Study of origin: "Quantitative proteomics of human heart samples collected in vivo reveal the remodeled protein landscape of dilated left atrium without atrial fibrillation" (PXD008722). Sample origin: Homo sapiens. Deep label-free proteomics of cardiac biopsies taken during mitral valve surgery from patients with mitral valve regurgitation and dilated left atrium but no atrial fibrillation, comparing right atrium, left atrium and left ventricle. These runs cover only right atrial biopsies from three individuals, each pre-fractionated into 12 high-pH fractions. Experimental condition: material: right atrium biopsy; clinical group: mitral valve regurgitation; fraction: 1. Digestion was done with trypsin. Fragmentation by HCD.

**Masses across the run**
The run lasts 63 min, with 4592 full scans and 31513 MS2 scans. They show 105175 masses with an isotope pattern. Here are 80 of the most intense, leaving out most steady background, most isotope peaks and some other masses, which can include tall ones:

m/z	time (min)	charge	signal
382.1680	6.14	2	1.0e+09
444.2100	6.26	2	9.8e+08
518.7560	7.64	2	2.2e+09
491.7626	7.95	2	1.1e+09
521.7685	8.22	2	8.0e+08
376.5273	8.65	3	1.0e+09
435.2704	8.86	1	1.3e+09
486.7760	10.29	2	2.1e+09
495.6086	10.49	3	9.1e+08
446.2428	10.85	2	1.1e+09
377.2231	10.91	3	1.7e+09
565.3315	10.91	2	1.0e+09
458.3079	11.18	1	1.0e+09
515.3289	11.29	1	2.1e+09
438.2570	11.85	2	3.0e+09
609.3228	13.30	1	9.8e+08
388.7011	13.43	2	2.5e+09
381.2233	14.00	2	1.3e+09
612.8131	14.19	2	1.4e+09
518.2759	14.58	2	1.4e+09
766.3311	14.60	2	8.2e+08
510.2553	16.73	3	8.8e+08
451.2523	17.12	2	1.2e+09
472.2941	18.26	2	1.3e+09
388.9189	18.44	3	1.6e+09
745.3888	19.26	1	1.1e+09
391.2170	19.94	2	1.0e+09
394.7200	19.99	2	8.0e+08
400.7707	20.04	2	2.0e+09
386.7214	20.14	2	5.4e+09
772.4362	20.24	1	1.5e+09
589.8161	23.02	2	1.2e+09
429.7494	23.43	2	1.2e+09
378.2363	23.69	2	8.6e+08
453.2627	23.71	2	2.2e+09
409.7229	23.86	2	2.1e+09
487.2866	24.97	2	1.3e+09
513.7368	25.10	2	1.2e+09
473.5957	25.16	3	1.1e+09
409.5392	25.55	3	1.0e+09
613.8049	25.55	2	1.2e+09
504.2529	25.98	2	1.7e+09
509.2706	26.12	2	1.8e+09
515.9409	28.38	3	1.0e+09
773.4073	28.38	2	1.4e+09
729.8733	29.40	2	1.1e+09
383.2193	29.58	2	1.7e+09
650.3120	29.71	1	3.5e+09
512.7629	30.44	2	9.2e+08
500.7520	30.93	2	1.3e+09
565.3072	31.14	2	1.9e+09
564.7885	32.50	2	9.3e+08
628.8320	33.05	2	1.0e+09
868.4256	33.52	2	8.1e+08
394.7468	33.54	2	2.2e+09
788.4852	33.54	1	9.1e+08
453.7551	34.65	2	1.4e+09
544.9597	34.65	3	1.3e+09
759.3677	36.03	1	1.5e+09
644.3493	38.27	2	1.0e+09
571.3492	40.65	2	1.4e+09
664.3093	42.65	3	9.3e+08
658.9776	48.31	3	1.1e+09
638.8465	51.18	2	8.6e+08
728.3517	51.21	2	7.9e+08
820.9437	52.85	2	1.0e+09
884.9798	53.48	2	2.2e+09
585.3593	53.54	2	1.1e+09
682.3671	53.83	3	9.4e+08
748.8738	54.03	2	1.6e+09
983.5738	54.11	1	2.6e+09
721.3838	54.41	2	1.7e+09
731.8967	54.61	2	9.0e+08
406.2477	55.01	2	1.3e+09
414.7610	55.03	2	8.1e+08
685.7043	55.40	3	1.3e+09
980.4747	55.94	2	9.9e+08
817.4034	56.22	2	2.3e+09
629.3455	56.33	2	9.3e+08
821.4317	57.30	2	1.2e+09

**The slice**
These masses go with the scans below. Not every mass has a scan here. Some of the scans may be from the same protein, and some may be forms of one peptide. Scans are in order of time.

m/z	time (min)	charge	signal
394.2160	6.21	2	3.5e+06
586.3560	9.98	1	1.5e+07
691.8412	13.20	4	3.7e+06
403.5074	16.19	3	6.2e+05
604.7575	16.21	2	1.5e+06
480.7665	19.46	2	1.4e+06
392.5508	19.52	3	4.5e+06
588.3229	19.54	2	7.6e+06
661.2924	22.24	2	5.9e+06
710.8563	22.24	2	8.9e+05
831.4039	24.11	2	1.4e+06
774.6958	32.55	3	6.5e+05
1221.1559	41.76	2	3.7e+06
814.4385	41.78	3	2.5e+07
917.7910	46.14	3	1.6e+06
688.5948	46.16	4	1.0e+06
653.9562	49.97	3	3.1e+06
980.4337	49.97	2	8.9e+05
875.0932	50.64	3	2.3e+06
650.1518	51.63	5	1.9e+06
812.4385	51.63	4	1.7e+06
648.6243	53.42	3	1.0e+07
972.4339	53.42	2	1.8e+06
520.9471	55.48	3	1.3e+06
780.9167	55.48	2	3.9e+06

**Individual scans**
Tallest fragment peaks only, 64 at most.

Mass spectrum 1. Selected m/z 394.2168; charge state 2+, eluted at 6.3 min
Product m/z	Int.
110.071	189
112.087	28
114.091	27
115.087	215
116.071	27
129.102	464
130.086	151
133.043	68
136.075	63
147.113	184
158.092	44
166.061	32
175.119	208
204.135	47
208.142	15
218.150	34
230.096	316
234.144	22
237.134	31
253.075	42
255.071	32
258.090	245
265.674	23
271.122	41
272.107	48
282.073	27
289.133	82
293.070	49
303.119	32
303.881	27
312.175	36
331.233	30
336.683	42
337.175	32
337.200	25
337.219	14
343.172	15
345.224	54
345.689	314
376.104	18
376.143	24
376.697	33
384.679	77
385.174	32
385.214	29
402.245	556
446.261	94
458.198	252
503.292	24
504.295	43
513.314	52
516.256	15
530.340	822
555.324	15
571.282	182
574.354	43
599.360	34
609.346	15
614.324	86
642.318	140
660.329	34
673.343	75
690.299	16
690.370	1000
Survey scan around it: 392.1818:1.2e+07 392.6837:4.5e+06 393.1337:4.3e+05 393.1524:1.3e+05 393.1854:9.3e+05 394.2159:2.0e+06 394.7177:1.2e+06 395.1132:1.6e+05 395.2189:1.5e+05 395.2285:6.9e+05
Leading candidate: PC(+57.02)KGGIR (confidence 0.99)
Protein: Glutamate dehydrogenase 1, mitochondrial (GLUD1, P00367) (or a close relative)
Ion assignments:
- 175.119: y1
- 345.224: y3
- 402.245: y4
- 530.340: y5
- 265.674: y5 2+
- 690.370: y6
- 345.689: y6 2+
- 258.090: b2
- 158.092: y1-NH3
- 513.314: y5-NH3
- 673.343: y6-NH3
- 337.175: y6-NH3 2+
- 230.096: a2
- 385.214: precursor-H2O 2+
- 289.133: internal C(+57.02)K
- 112.087: Imm-R-NH3
- 133.043: Imm-C(cam)

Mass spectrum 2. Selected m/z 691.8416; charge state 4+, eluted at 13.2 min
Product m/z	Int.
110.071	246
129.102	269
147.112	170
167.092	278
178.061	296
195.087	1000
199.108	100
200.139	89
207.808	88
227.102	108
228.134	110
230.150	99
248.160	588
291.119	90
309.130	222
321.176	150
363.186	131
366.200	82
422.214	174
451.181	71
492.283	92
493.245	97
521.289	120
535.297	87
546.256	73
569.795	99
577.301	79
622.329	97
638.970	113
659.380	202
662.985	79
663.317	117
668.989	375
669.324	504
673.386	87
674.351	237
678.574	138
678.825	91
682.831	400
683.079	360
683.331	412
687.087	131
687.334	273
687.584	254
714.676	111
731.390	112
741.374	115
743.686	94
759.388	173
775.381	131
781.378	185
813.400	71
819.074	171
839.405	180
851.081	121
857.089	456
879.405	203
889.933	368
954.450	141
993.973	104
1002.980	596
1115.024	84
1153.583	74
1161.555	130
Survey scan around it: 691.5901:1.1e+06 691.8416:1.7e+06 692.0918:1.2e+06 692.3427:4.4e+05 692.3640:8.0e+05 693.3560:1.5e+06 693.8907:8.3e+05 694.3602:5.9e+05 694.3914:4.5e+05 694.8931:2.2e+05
Leading candidate: GHNILSHPETQSQNSADRNVSKDTK via the M+1 peak (confidence 0.99)
Protein: Cardiomyopathy-associated protein 5 (CMYA5, Q8N3K9)
Ion assignments:
- 147.112: y1
- 248.160: y2
- 363.186: y3
- 775.381: y14 2+
- 839.405: y15 2+
- 889.933: y16 2+
- 954.450: y17 2+
- 1002.980: y18 2+
- 668.989: y18 3+
- 714.676: y19 3+
- 1115.024: y20 2+
- 743.686: y20 3+
- 781.378: y21 3+
- 819.074: y22 3+
- 857.089: y23 3+
- 195.087: b2
- 309.130: b3
- 422.214: b4
- 535.297: b5
- 622.329: b6
- 759.388: b7
- 493.245: b9 2+
- 129.102: y1-H2O
- 230.150: y2-H2O
- 993.973: y18-H2O 2+
- 291.119: b3-H2O
- 741.374: b7-H2O
- 167.092: a2
- 731.390: a7
- 687.087: precursor-H2O 4+
- 687.334: precursor-NH3 4+
- 199.108: internal PE-CO
- 200.139: internal NI-CO
- 227.102: internal PE
- 228.134: internal NI
- 110.071: Imm-H
- 669.324: y18 3+ isotope
- 687.584: precursor-NH3 4+ isotope

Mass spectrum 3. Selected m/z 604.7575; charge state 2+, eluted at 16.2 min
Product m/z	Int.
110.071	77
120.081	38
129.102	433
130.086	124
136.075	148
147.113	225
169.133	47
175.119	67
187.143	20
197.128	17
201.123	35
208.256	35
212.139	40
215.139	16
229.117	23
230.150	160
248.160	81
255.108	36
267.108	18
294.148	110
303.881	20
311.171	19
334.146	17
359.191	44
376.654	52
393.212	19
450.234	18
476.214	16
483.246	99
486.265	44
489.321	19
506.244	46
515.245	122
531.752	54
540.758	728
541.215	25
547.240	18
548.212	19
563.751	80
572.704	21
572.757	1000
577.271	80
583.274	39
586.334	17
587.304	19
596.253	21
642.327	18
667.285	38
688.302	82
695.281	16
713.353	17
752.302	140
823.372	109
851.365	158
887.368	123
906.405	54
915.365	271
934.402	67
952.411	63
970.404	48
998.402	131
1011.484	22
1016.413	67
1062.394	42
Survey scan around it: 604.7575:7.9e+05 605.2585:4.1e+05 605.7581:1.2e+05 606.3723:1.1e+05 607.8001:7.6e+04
Leading candidate: DREM(+15.99)FGYM(+15.99)K (confidence 0.99)
Protein: NADH dehydrogenase [ubiquinone] 1 subunit C2 (NDUFC2, O95298) (or a close relative)
Ion assignments:
- 147.113: y1
- 294.148: y2
- 547.240: y8 2+
- 548.212: b4
- 695.281: b5
- 752.302: b6
- 376.654: b6 2+
- 915.365: b7
- 1062.394: b8
- 129.102: y1-H2O
- 130.086: y1-NH3
- 230.150: y2-CH4SO
- 393.212: y3-CH4SO
- 450.234: y4-CH4SO
- 515.245: y8-CH4SO 2+
- 255.108: b2-NH3
- 688.302: b6-CH4SO
- 851.365: b7-CH4SO
- 998.402: b8-CH4SO
- 667.285: a5
- 887.368: a7
- 572.757: precursor-CH4SO 2+
- 120.081: Imm-F
- 136.075: Imm-Y

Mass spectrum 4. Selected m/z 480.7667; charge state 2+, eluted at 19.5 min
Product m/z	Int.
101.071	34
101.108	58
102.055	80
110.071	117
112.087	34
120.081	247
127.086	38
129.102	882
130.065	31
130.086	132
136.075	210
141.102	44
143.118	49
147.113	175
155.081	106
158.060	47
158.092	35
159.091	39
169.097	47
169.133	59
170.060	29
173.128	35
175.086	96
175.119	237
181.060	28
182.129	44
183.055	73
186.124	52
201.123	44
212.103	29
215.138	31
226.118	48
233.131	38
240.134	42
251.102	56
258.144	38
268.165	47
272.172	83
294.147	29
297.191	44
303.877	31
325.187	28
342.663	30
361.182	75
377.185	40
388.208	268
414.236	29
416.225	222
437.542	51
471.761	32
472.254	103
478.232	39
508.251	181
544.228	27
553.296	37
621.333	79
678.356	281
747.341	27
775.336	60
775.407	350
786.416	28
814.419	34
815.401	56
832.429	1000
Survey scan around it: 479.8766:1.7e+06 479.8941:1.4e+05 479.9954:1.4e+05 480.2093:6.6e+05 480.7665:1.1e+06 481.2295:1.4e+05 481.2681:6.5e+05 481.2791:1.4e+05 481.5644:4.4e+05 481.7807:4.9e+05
Leading candidate: KGPGLFGER (confidence 0.99)
Protein: EMILIN-3 (EMILIN3, Q9NT22)
Ion assignments:
- 175.119: y1
- 361.182: y3
- 508.251: y4
- 621.333: y5
- 678.356: y6
- 775.407: y7
- 388.208: y7 2+
- 832.429: y8
- 186.124: b2
- 786.416: b8
- 158.092: y1-NH3
- 814.419: y8-H2O
- 815.401: y8-NH3
- 169.097: b2-NH3
- 101.108: a1
- 471.761: precursor-H2O 2+
- 472.254: precursor-NH3 2+
- 127.086: internal GP-CO
- 155.081: internal GP
- 212.103: internal GPG
- 268.165: internal PGL
- 325.187: internal GPGL
- 102.055: Imm-E
- 112.087: Imm-R-NH3
- 120.081: Imm-F

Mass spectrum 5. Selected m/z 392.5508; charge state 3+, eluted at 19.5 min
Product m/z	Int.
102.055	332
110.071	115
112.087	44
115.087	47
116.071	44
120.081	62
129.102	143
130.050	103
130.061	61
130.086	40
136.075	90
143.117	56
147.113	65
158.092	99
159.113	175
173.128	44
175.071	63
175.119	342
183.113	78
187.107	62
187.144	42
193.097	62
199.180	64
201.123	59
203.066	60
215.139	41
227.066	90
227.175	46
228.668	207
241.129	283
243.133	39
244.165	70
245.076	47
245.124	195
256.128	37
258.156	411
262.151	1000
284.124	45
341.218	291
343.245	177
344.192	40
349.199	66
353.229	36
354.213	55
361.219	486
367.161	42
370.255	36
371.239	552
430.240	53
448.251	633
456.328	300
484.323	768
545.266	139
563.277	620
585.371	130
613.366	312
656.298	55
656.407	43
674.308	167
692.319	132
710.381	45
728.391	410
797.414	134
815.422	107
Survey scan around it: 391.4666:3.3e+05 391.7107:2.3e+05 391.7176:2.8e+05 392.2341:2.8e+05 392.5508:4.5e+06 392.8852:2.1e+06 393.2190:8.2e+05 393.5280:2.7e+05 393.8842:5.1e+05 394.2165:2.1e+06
Leading candidate: TRLLEDSVSR (confidence 0.99)
Protein: Paralemmin-1 (PALM, O75781)
Ion assignments:
- 175.119: y1
- 262.151: y2
- 361.219: y3
- 448.251: y4
- 563.277: y5
- 692.319: y6
- 258.156: b2
- 371.239: b3
- 484.323: b4
- 613.366: b5
- 728.391: b6
- 815.422: b7
- 158.092: y1-NH3
- 245.124: y2-NH3
- 344.192: y3-NH3
- 430.240: y4-H2O
- 545.266: y5-H2O
- 674.308: y6-H2O
- 241.129: b2-NH3
- 353.229: b3-H2O
- 354.213: b3-NH3
- 710.381: b6-H2O
- 797.414: b7-H2O
- 343.245: a3
- 456.328: a4
- 585.371: a5
- 159.113: internal SV-CO
- 175.071: internal DS-CO
- 187.107: internal SV
- 199.180: internal LL-CO
- 203.066: internal DS
- 215.139: internal LE-CO
- 227.066: internal ED-H2O
- 227.175: internal LL
- 243.133: internal LE
- 245.076: internal ED
- 102.055: Imm-E
- 112.087: Imm-R-NH3

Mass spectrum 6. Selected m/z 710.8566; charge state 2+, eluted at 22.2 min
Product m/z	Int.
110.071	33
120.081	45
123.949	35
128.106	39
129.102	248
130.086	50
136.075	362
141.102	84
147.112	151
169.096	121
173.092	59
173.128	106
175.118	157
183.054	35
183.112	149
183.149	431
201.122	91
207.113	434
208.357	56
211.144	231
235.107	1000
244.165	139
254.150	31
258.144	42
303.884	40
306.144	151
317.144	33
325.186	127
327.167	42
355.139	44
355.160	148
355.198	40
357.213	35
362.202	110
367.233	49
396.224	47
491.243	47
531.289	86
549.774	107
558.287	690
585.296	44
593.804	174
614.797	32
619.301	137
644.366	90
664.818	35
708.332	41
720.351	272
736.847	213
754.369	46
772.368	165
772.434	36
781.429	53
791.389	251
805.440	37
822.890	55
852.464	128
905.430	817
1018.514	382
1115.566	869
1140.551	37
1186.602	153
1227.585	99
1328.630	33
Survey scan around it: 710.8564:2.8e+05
Leading candidate: YAAPLNATQESQK (confidence 0.99)
Protein: Cardiomyopathy-associated protein 5 (CMYA5, Q8N3K9)
Ion assignments:
- 147.112: y1
- 362.202: y3
- 491.243: y4
- 619.301: y5
- 720.351: y6
- 791.389: y7
- 905.430: y8
- 1018.514: y9
- 1115.566: y10
- 558.287: y10 2+
- 1186.602: y11
- 593.804: y11 2+
- 235.107: b2
- 306.144: b3
- 129.102: y1-H2O
- 130.086: y1-NH3
- 258.144: y2-NH3
- 549.774: y10-NH3 2+
- 585.296: y11-NH3 2+
- 207.113: a2
- 141.102: internal AP-CO
- 169.096: internal AP
- 173.092: internal AT
- 183.149: internal PL-CO
- 211.144: internal PL
- 325.186: internal PLN
- 396.224: internal APLN
- 136.075: Imm-Y

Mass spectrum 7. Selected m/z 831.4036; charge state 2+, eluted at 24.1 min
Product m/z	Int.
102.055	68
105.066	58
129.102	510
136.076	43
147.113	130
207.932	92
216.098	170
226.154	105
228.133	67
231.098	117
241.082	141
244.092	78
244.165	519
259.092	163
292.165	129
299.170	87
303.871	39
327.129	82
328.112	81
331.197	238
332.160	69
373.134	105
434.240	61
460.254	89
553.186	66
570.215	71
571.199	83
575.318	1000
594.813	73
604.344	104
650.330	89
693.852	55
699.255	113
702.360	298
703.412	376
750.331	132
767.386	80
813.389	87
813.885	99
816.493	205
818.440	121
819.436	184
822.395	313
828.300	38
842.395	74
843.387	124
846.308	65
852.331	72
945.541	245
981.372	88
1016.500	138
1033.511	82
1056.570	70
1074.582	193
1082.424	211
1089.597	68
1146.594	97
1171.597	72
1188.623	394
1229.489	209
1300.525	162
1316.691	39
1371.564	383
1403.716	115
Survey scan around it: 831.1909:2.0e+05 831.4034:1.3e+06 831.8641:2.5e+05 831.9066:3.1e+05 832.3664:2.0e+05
Leading candidate: EESQNEEIKPFSPK (confidence 0.99)
Protein: Cardiomyopathy-associated protein 5 (CMYA5, Q8N3K9)
Ion assignments:
- 147.113: y1
- 244.165: y2
- 331.197: y3
- 575.318: y5
- 703.412: y6
- 816.493: y7
- 945.541: y8
- 1074.582: y9
- 1188.623: y10
- 594.813: y10 2+
- 1316.691: y11
- 1403.716: y12
- 702.360: y12 2+
- 259.092: b2
- 846.308: b7
- 129.102: y1-H2O
- 226.154: y2-H2O
- 460.254: y4-H2O
- 1056.570: y9-H2O
- 1171.597: y10-NH3
- 650.330: y11-NH3 2+
- 693.852: y12-NH3 2+
- 241.082: b2-H2O
- 328.112: b3-H2O
- 570.215: b5-H2O
- 571.199: b5-NH3
- 699.255: b6-H2O
- 828.300: b7-H2O
- 102.055: a1
- 231.098: a2
- 822.395: precursor-H2O 2+
- 216.098: internal SQ
- 244.092: internal NE
- 332.160: internal PFS
- 373.134: internal NEE

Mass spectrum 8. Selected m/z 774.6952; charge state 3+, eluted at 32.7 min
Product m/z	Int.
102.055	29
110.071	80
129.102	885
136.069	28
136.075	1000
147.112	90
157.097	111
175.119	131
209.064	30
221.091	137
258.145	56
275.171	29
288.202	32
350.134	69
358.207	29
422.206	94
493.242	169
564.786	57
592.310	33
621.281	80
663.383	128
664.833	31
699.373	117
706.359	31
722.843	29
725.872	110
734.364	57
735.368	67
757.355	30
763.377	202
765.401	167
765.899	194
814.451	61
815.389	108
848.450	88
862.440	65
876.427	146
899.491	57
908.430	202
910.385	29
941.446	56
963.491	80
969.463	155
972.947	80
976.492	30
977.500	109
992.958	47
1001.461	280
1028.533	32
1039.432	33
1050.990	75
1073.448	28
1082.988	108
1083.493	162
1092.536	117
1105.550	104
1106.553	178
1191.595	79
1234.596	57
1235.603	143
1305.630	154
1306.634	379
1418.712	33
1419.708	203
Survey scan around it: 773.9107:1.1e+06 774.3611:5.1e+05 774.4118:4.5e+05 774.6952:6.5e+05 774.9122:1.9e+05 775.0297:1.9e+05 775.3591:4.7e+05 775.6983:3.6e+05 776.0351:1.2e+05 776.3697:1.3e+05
Leading candidate: GVYGEGESVDHVETVGNVAM(+15.99)QK via the M+1 peak (confidence 0.99)
Protein: Cardiomyopathy-associated protein 5 (CMYA5, Q8N3K9)
Ion assignments:
- 147.112: y1
- 275.171: y2
- 422.206: y3
- 493.242: y4
- 592.310: y5
- 706.359: y6
- 763.377: y7
- 862.440: y8
- 963.491: y9
- 1092.536: y10
- 1191.595: y11
- 664.833: y12 2+
- 815.389: y15 2+
- 908.430: y17 2+
- 972.947: y18 2+
- 1001.461: y19 2+
- 1082.988: y20 2+
- 157.097: b2
- 258.145: y2-NH3
- 358.207: y3-CH4SO
- 699.373: y7-CH4SO
- 899.491: y9-CH4SO
- 1028.533: y10-CH4SO
- 876.427: y17-CH4SO 2+
- 969.463: y19-CH4SO 2+
- 992.958: y19-NH3 2+
- 1050.990: y20-CH4SO 2+
- 129.102: a2
- 221.091: internal YG
- 350.134: internal YGE
- 102.055: Imm-E
- 110.071: Imm-H
- 136.075: Imm-Y
- 1083.493: y20 2+ isotope

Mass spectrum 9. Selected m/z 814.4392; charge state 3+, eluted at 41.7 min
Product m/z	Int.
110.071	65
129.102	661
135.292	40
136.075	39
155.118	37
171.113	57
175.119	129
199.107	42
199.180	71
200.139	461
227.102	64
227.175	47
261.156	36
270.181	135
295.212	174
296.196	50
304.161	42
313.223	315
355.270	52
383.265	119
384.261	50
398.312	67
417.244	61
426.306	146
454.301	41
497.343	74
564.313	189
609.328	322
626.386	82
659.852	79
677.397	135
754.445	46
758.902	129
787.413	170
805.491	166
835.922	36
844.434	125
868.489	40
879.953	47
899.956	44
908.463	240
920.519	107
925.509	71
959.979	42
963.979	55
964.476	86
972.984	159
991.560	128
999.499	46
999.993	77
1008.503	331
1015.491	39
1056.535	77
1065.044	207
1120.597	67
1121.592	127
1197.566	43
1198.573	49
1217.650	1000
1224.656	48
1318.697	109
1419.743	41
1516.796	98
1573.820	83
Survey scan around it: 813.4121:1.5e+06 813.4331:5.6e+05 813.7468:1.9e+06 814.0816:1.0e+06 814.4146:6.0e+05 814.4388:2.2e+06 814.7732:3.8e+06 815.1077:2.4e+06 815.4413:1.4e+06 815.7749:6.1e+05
Leading candidate: AKIIAEGANGPTTPEADKIFLER (confidence 0.99)
Protein: Glutamate dehydrogenase 1, mitochondrial (GLUD1, P00367) (or a close relative)
Ion assignments:
- 175.119: y1
- 304.161: y2
- 417.244: y3
- 564.313: y4
- 677.397: y5
- 805.491: y6
- 920.519: y7
- 991.560: y8
- 1120.597: y9
- 1217.650: y10
- 609.328: y10 2+
- 1318.697: y11
- 659.852: y11 2+
- 1419.743: y12
- 1516.796: y13
- 758.902: y13 2+
- 1573.820: y14
- 787.413: y14 2+
- 844.434: y15 2+
- 879.953: y16 2+
- 908.463: y17 2+
- 972.984: y18 2+
- 1008.503: y19 2+
- 1065.044: y20 2+
- 1121.592: y21 2+
- 200.139: b2
- 313.223: b3
- 426.306: b4
- 497.343: b5
- 626.386: b6
- 754.445: b8
- 868.489: b9
- 925.509: b10
- 1224.656: b13
- 835.922: y15-NH3 2+
- 899.956: y17-NH3 2+
- 963.979: y18-H2O 2+
- 964.476: y18-NH3 2+
- 999.499: y19-H2O 2+
- 999.993: y19-NH3 2+
- 1056.535: y20-NH3 2+
- 295.212: b3-H2O
- 296.196: b3-NH3
- 398.312: a4
- 171.113: internal PT-CO
- 199.107: internal PT
- 199.180: internal II-CO
- 227.102: internal PE
- 227.175: internal II
- 355.270: internal KII

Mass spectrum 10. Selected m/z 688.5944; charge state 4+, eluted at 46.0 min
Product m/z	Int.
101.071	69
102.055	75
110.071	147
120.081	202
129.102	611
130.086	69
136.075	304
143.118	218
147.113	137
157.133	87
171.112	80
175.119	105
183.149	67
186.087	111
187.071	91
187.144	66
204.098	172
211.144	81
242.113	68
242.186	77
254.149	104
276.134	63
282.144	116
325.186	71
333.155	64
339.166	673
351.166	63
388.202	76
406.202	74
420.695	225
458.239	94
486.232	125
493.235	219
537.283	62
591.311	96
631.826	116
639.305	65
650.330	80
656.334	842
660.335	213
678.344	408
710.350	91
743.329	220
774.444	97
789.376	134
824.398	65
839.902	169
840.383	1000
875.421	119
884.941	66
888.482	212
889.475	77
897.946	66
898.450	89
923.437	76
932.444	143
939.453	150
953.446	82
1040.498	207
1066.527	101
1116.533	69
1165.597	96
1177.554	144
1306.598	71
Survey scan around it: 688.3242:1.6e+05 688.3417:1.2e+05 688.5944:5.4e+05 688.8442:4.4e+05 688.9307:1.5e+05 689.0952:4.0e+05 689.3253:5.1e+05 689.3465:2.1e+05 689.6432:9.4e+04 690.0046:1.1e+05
Leading candidate: KIYADSPLNATSALEHTVPSYSSSGR (confidence 0.99)
Protein: Cardiomyopathy-associated protein 5 (CMYA5, Q8N3K9)
Ion assignments:
- 175.119: y1
- 406.202: y4
- 493.235: y5
- 743.329: y7
- 840.383: y8
- 420.695: y8 2+
- 939.453: y9
- 1040.498: y10
- 1177.554: y11
- 1306.598: y12
- 710.350: y13 2+
- 789.376: y15 2+
- 839.902: y16 2+
- 875.421: y17 2+
- 932.444: y18 2+
- 242.186: b2
- 591.311: b5
- 678.344: b6
- 388.202: b7 2+
- 888.482: b8
- 537.283: b10 2+
- 923.437: y18-H2O 2+
- 660.335: b6-H2O
- 897.946: b17-H2O 2+
- 898.450: b17-NH3 2+
- 183.149: internal PL-CO
- 186.087: internal NA
- 187.071: internal AD
- 211.144: internal PL
- 325.186: internal PLN
- 102.055: Imm-E
- 110.071: Imm-H
- 136.075: Imm-Y

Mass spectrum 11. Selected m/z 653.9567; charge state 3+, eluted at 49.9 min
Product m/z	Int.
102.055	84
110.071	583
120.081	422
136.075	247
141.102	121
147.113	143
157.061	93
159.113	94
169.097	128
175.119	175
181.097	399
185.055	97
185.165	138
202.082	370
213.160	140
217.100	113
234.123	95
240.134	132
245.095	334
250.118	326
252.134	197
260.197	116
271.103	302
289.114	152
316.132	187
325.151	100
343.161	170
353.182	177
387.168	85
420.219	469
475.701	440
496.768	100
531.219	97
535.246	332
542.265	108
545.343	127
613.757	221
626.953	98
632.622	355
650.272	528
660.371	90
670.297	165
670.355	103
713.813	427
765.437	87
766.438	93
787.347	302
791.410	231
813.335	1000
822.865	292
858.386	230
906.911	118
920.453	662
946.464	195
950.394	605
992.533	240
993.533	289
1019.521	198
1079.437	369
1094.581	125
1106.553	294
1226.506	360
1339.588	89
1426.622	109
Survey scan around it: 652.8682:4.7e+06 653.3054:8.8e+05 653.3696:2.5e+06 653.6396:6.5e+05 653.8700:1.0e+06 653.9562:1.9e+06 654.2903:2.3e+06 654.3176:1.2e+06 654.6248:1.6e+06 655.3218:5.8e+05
Leading candidate: M(+15.99)PAAFSLFEHYDDSSAR (confidence 0.99)
Protein: Cardiomyopathy-associated protein 5 (CMYA5, Q8N3K9)
Ion assignments:
- 175.119: y1
- 420.219: y4
- 535.246: y5
- 650.272: y6
- 813.335: y7
- 950.394: y8
- 475.701: y8 2+
- 1079.437: y9
- 1226.506: y10
- 613.757: y10 2+
- 1339.588: y11
- 670.297: y11 2+
- 1426.622: y12
- 713.813: y12 2+
- 787.347: y13 2+
- 822.865: y14 2+
- 858.386: y15 2+
- 906.911: y16 2+
- 245.095: b2
- 316.132: b3
- 387.168: b4
- 531.219: y9-H2O 2+
- 181.097: b2-CH4SO
- 252.134: b3-CH4SO
- 670.355: b7-CH4SO
- 946.464: b9-CH4SO
- 217.100: a2
- 632.622: precursor-CH4SO 3+
- 141.102: internal PA-CO
- 169.097: internal PA
- 240.134: internal PAA
- 102.055: Imm-E
- 110.071: Imm-H
- 120.081: Imm-F
- 136.075: Imm-Y

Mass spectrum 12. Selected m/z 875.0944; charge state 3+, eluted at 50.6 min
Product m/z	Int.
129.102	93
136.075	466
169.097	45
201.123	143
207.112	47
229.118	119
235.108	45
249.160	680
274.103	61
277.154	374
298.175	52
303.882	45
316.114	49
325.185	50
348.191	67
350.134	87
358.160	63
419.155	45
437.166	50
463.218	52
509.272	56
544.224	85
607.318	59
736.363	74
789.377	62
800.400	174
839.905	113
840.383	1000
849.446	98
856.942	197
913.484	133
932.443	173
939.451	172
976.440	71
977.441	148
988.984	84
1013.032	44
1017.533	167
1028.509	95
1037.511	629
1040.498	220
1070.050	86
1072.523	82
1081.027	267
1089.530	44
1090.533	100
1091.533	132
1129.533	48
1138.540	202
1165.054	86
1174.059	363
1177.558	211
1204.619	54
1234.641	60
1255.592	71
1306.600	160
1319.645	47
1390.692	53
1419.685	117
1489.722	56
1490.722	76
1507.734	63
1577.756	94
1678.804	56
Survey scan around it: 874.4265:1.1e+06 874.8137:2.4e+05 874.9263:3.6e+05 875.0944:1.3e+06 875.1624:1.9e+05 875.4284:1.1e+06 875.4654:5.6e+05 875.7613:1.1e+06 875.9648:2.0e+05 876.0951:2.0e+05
Against scan 10, this peptide measures about 128.09 Da lighter. Shared peaks include scan 10's y8, y9, y10, y11, y12, y15 2+, y16 2+ and y18 2+. Moved by the same mass: that scan's b5 to 463.218 (b4 here).
Leading candidate: IYADSPLNATSALEHTVPSYSSSGR (confidence 0.99)
Protein: Cardiomyopathy-associated protein 5 (CMYA5, Q8N3K9)
Ion assignments:
- 840.383: y8
- 939.451: y9
- 1040.498: y10
- 1177.558: y11
- 1306.600: y12
- 1419.685: y13
- 1490.722: y14
- 1577.756: y15
- 789.377: y15 2+
- 1678.804: y16
- 839.905: y16 2+
- 932.443: y18 2+
- 988.984: y19 2+
- 1037.511: y20 2+
- 1081.027: y21 2+
- 1138.540: y22 2+
- 1174.059: y23 2+
- 1255.592: y24 2+
- 277.154: b2
- 348.191: b3
- 463.218: b4
- 1072.523: y21-NH3 2+
- 1129.533: y22-H2O 2+
- 1165.054: y23-H2O 2+
- 1028.509: b10-H2O
- 249.160: a2
- 201.123: internal TV
- 207.112: internal YA-CO
- 235.108: internal YA
- 274.103: internal ADS
- 298.175: internal SPL
- 325.185: internal PLN
- 350.134: internal YAD
- 437.166: internal YADS
- 136.075: Imm-Y

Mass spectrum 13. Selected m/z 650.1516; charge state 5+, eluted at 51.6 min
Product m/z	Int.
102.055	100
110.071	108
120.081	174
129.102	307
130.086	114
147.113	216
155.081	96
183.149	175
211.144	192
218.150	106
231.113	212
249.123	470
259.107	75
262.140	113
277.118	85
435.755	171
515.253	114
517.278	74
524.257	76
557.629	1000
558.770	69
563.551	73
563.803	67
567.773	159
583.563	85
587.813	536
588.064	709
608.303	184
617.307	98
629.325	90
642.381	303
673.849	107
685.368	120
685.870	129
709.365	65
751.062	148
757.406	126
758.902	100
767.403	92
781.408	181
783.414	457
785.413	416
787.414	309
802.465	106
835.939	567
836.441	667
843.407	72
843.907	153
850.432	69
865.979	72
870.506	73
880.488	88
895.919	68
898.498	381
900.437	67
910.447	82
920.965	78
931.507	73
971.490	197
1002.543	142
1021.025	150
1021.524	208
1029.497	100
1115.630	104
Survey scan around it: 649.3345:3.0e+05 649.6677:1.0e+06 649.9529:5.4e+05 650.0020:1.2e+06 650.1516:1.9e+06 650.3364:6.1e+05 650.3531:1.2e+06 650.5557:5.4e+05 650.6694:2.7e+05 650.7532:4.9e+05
Leading candidate: VGKGELGSGLPPLVTSADEHSVLAEEDKVAIK via the M+1 peak (confidence 0.90)
Protein: Cardiomyopathy-associated protein 5 (CMYA5, Q8N3K9)
Ion assignments:
- 147.113: y1
- 802.465: y7
- 931.507: y8
- 1002.543: y9
- 1115.630: y10
- 920.965: y17 2+
- 971.490: y18 2+
- 1021.025: y19 2+
- 751.062: y21 3+
- 783.414: y22 3+
- 785.413: b9
- 898.498: b10
- 130.086: y1-NH3
- 767.403: b9-H2O
- 880.488: b10-H2O
- 129.102: a2
- 870.506: a10
- 102.055: Imm-E
- 110.071: Imm-H
- 1021.524: y19 2+ isotope

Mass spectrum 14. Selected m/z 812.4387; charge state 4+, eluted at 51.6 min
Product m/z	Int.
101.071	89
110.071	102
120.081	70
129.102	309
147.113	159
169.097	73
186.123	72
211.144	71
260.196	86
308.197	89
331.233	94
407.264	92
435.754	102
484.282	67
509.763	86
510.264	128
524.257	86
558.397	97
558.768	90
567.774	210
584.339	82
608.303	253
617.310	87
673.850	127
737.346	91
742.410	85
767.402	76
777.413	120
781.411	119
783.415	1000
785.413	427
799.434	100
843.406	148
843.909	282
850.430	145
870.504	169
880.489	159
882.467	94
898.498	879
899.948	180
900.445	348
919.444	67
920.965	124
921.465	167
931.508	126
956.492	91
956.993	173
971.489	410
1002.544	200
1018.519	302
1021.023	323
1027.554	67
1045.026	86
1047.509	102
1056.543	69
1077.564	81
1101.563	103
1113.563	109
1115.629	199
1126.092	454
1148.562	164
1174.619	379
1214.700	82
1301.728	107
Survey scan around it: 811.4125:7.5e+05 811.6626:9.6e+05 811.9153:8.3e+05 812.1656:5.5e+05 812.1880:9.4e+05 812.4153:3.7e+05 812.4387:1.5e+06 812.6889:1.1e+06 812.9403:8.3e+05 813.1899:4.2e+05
Leading candidate: VGKGELGSGLPPLVTSADEHSVLAEEDKVAIK via the M+1 peak (confidence 0.99)
Protein: Cardiomyopathy-associated protein 5 (CMYA5, Q8N3K9)
Ion assignments:
- 147.113: y1
- 260.196: y2
- 331.233: y3
- 558.397: y5
- 931.508: y8
- 1002.544: y9
- 1115.629: y10
- 1214.700: y11
- 1301.728: y12
- 920.965: y17 2+
- 971.489: y18 2+
- 1021.023: y19 2+
- 1077.564: y20 2+
- 1126.092: y21 2+
- 1174.619: y22 2+
- 783.415: y22 3+
- 584.339: b6
- 785.413: b9
- 898.498: b10
- 767.402: b9-H2O
- 880.489: b10-H2O
- 129.102: a2
- 870.504: a10
- 186.123: internal GK
- 211.144: internal LP
- 308.197: internal LPP
- 407.264: internal PPLV
- 110.071: Imm-H
- 921.465: y17 2+ isotope

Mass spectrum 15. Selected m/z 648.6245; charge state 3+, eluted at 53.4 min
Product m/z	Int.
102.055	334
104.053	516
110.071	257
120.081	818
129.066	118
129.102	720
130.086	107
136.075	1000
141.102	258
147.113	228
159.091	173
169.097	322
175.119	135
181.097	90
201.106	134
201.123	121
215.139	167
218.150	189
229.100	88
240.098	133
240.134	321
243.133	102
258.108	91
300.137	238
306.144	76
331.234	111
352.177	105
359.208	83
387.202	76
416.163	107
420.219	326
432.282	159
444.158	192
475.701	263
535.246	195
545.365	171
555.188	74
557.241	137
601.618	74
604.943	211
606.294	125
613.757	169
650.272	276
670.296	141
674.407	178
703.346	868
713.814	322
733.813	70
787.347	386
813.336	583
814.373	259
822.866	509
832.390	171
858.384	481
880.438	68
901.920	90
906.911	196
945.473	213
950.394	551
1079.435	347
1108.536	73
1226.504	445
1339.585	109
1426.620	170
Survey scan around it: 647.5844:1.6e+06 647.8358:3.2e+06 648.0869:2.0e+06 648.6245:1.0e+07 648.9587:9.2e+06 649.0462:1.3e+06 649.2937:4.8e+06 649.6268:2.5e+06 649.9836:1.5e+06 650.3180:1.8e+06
Relative to scan 11, this peptide measures about 16.00 Da lighter. The peaks in common include scan 11's y11, y11 2+, y12, y12 2+, y13 2+, y14 2+, y15 2+ and y16 2+. Shifted by that mass: that scan's b2 to 229.100, b3 to 300.137.
Leading candidate: MPAAFSLFEHYDDSSAR (confidence 0.99)
Protein: Cardiomyopathy-associated protein 5 (CMYA5, Q8N3K9)
Ion assignments:
- 175.119: y1
- 420.219: y4
- 535.246: y5
- 650.272: y6
- 813.336: y7
- 950.394: y8
- 475.701: y8 2+
- 1079.435: y9
- 1226.504: y10
- 613.757: y10 2+
- 1339.585: y11
- 670.296: y11 2+
- 1426.620: y12
- 713.814: y12 2+
- 787.347: y13 2+
- 822.866: y14 2+
- 858.384: y15 2+
- 906.911: y16 2+
- 604.943: y16 3+
- 229.100: b2
- 300.137: b3
- 201.106: a2
- 141.102: internal PA-CO
- 169.097: internal PA
- 201.123: internal SL
- 240.134: internal PAA
- 306.144: internal AFS
- 387.202: internal PAAF
- 102.055: Imm-E
- 104.053: Imm-M
- 110.071: Imm-H
- 120.081: Imm-F
- 136.075: Imm-Y

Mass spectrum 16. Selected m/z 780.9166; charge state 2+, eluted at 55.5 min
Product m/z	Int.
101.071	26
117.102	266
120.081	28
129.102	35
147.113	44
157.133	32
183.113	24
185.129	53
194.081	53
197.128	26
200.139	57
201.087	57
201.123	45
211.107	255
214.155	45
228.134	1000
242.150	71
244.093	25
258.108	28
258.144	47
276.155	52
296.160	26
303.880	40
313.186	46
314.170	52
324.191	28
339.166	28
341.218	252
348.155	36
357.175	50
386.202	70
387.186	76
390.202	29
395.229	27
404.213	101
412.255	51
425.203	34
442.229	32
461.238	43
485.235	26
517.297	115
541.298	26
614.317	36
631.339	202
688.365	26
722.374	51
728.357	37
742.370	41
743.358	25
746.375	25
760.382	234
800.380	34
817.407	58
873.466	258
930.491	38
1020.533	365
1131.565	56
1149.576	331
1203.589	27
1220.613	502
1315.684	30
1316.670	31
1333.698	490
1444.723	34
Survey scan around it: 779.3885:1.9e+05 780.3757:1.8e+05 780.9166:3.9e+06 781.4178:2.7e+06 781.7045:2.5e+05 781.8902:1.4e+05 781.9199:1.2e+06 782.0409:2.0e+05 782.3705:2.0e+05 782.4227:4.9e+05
Leading candidate: VQLAEFLENLQEK (confidence 0.99)
Protein: Cardiomyopathy-associated protein 5 (CMYA5, Q8N3K9)
Ion assignments:
- 147.113: y1
- 276.155: y2
- 404.213: y3
- 517.297: y4
- 631.339: y5
- 760.382: y6
- 873.466: y7
- 1020.533: y8
- 1149.576: y9
- 1220.613: y10
- 1333.698: y11
- 228.134: b2
- 341.218: b3
- 412.255: b4
- 541.298: b5
- 688.365: b6
- 930.491: b8
- 129.102: y1-H2O
- 258.144: y2-H2O
- 386.202: y3-H2O
- 387.186: y3-NH3
- 614.317: y5-NH3
- 742.370: y6-H2O
- 743.358: y6-NH3
- 1131.565: y9-H2O
- 1203.589: y10-NH3
- 1315.684: y11-H2O
- 1316.670: y11-NH3
- 1444.723: y12-NH3
- 722.374: y12-H2O 2+
- 211.107: b2-NH3
- 324.191: b3-NH3
- 395.229: b4-NH3
- 200.139: a2
- 157.133: internal LA-CO
- 185.129: internal LA
- 201.087: internal AE
- 214.155: internal QL-CO
- 242.150: internal QL
- 244.093: internal EN
- 258.108: internal QE
- 296.160: internal LAE-H2O
- 313.186: internal QLA
- 314.170: internal LAE
- 339.166: internal LEN-H2O
- 348.155: internal AEF
- 357.175: internal LEN
- 390.202: internal EFL
- 442.229: internal QLAE
- 461.238: internal LAEF
- 485.235: internal ENLQ
- 101.071: Imm-Q
- 120.081: Imm-F

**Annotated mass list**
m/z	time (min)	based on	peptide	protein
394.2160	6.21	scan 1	PC(+57.02)KGGIR	GLUD1 (or a close relative)
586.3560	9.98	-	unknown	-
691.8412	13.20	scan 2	GHNILSHPETQSQNSADRNVSKDTK via the M+1 peak	CMYA5
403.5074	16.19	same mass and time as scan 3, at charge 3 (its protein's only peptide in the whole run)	DREM(+15.99)FGYM(+15.99)K	NDUFC2 (or a close relative) (rests on one peptide)
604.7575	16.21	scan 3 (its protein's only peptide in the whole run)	DREM(+15.99)FGYM(+15.99)K	NDUFC2 (or a close relative) (rests on one peptide)
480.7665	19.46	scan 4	KGPGLFGER	EMILIN3
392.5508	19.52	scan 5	TRLLEDSVSR	PALM
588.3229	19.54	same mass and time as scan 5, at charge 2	TRLLEDSVSR	PALM
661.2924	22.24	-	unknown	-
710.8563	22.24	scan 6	YAAPLNATQESQK	CMYA5
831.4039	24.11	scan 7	EESQNEEIKPFSPK	CMYA5
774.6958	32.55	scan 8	GVYGEGESVDHVETVGNVAM(+15.99)QK via the M+1 peak	CMYA5
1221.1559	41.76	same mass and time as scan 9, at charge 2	AKIIAEGANGPTTPEADKIFLER	GLUD1 (or a close relative)
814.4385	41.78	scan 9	AKIIAEGANGPTTPEADKIFLER	GLUD1 (or a close relative)
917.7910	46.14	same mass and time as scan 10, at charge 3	KIYADSPLNATSALEHTVPSYSSSGR	CMYA5
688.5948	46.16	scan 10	KIYADSPLNATSALEHTVPSYSSSGR	CMYA5
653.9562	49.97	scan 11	M(+15.99)PAAFSLFEHYDDSSAR	CMYA5
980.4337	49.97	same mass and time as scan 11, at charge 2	M(+15.99)PAAFSLFEHYDDSSAR	CMYA5
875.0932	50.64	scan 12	IYADSPLNATSALEHTVPSYSSSGR	CMYA5
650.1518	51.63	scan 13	VGKGELGSGLPPLVTSADEHSVLAEEDKVAIK via the M+1 peak	CMYA5
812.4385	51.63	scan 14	VGKGELGSGLPPLVTSADEHSVLAEEDKVAIK via the M+1 peak	CMYA5
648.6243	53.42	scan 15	MPAAFSLFEHYDDSSAR	CMYA5
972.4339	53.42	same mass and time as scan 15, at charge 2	MPAAFSLFEHYDDSSAR	CMYA5
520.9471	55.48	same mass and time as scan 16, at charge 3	VQLAEFLENLQEK	CMYA5
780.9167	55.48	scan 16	VQLAEFLENLQEK	CMYA5

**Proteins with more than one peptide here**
- Scans 1 and 9: 2 peptides of Glutamate dehydrogenase 1, mitochondrial (GLUD1, P00367). These scans cover residues 145-151 and 398-420 of its 558 residues. Each could also come from a close relative.
- Scans 2, 6, 7, 8, 10, 11, 12, 13, 14, 15 and 16: 9 peptides of Cardiomyopathy-associated protein 5 (CMYA5, Q8N3K9). These scans cover residues 325-350, 801-813, 1391-1422, 1706-1719, 3121-3145, 3300-3321, 3547-3559 and 3678-3694 of its 4069 residues.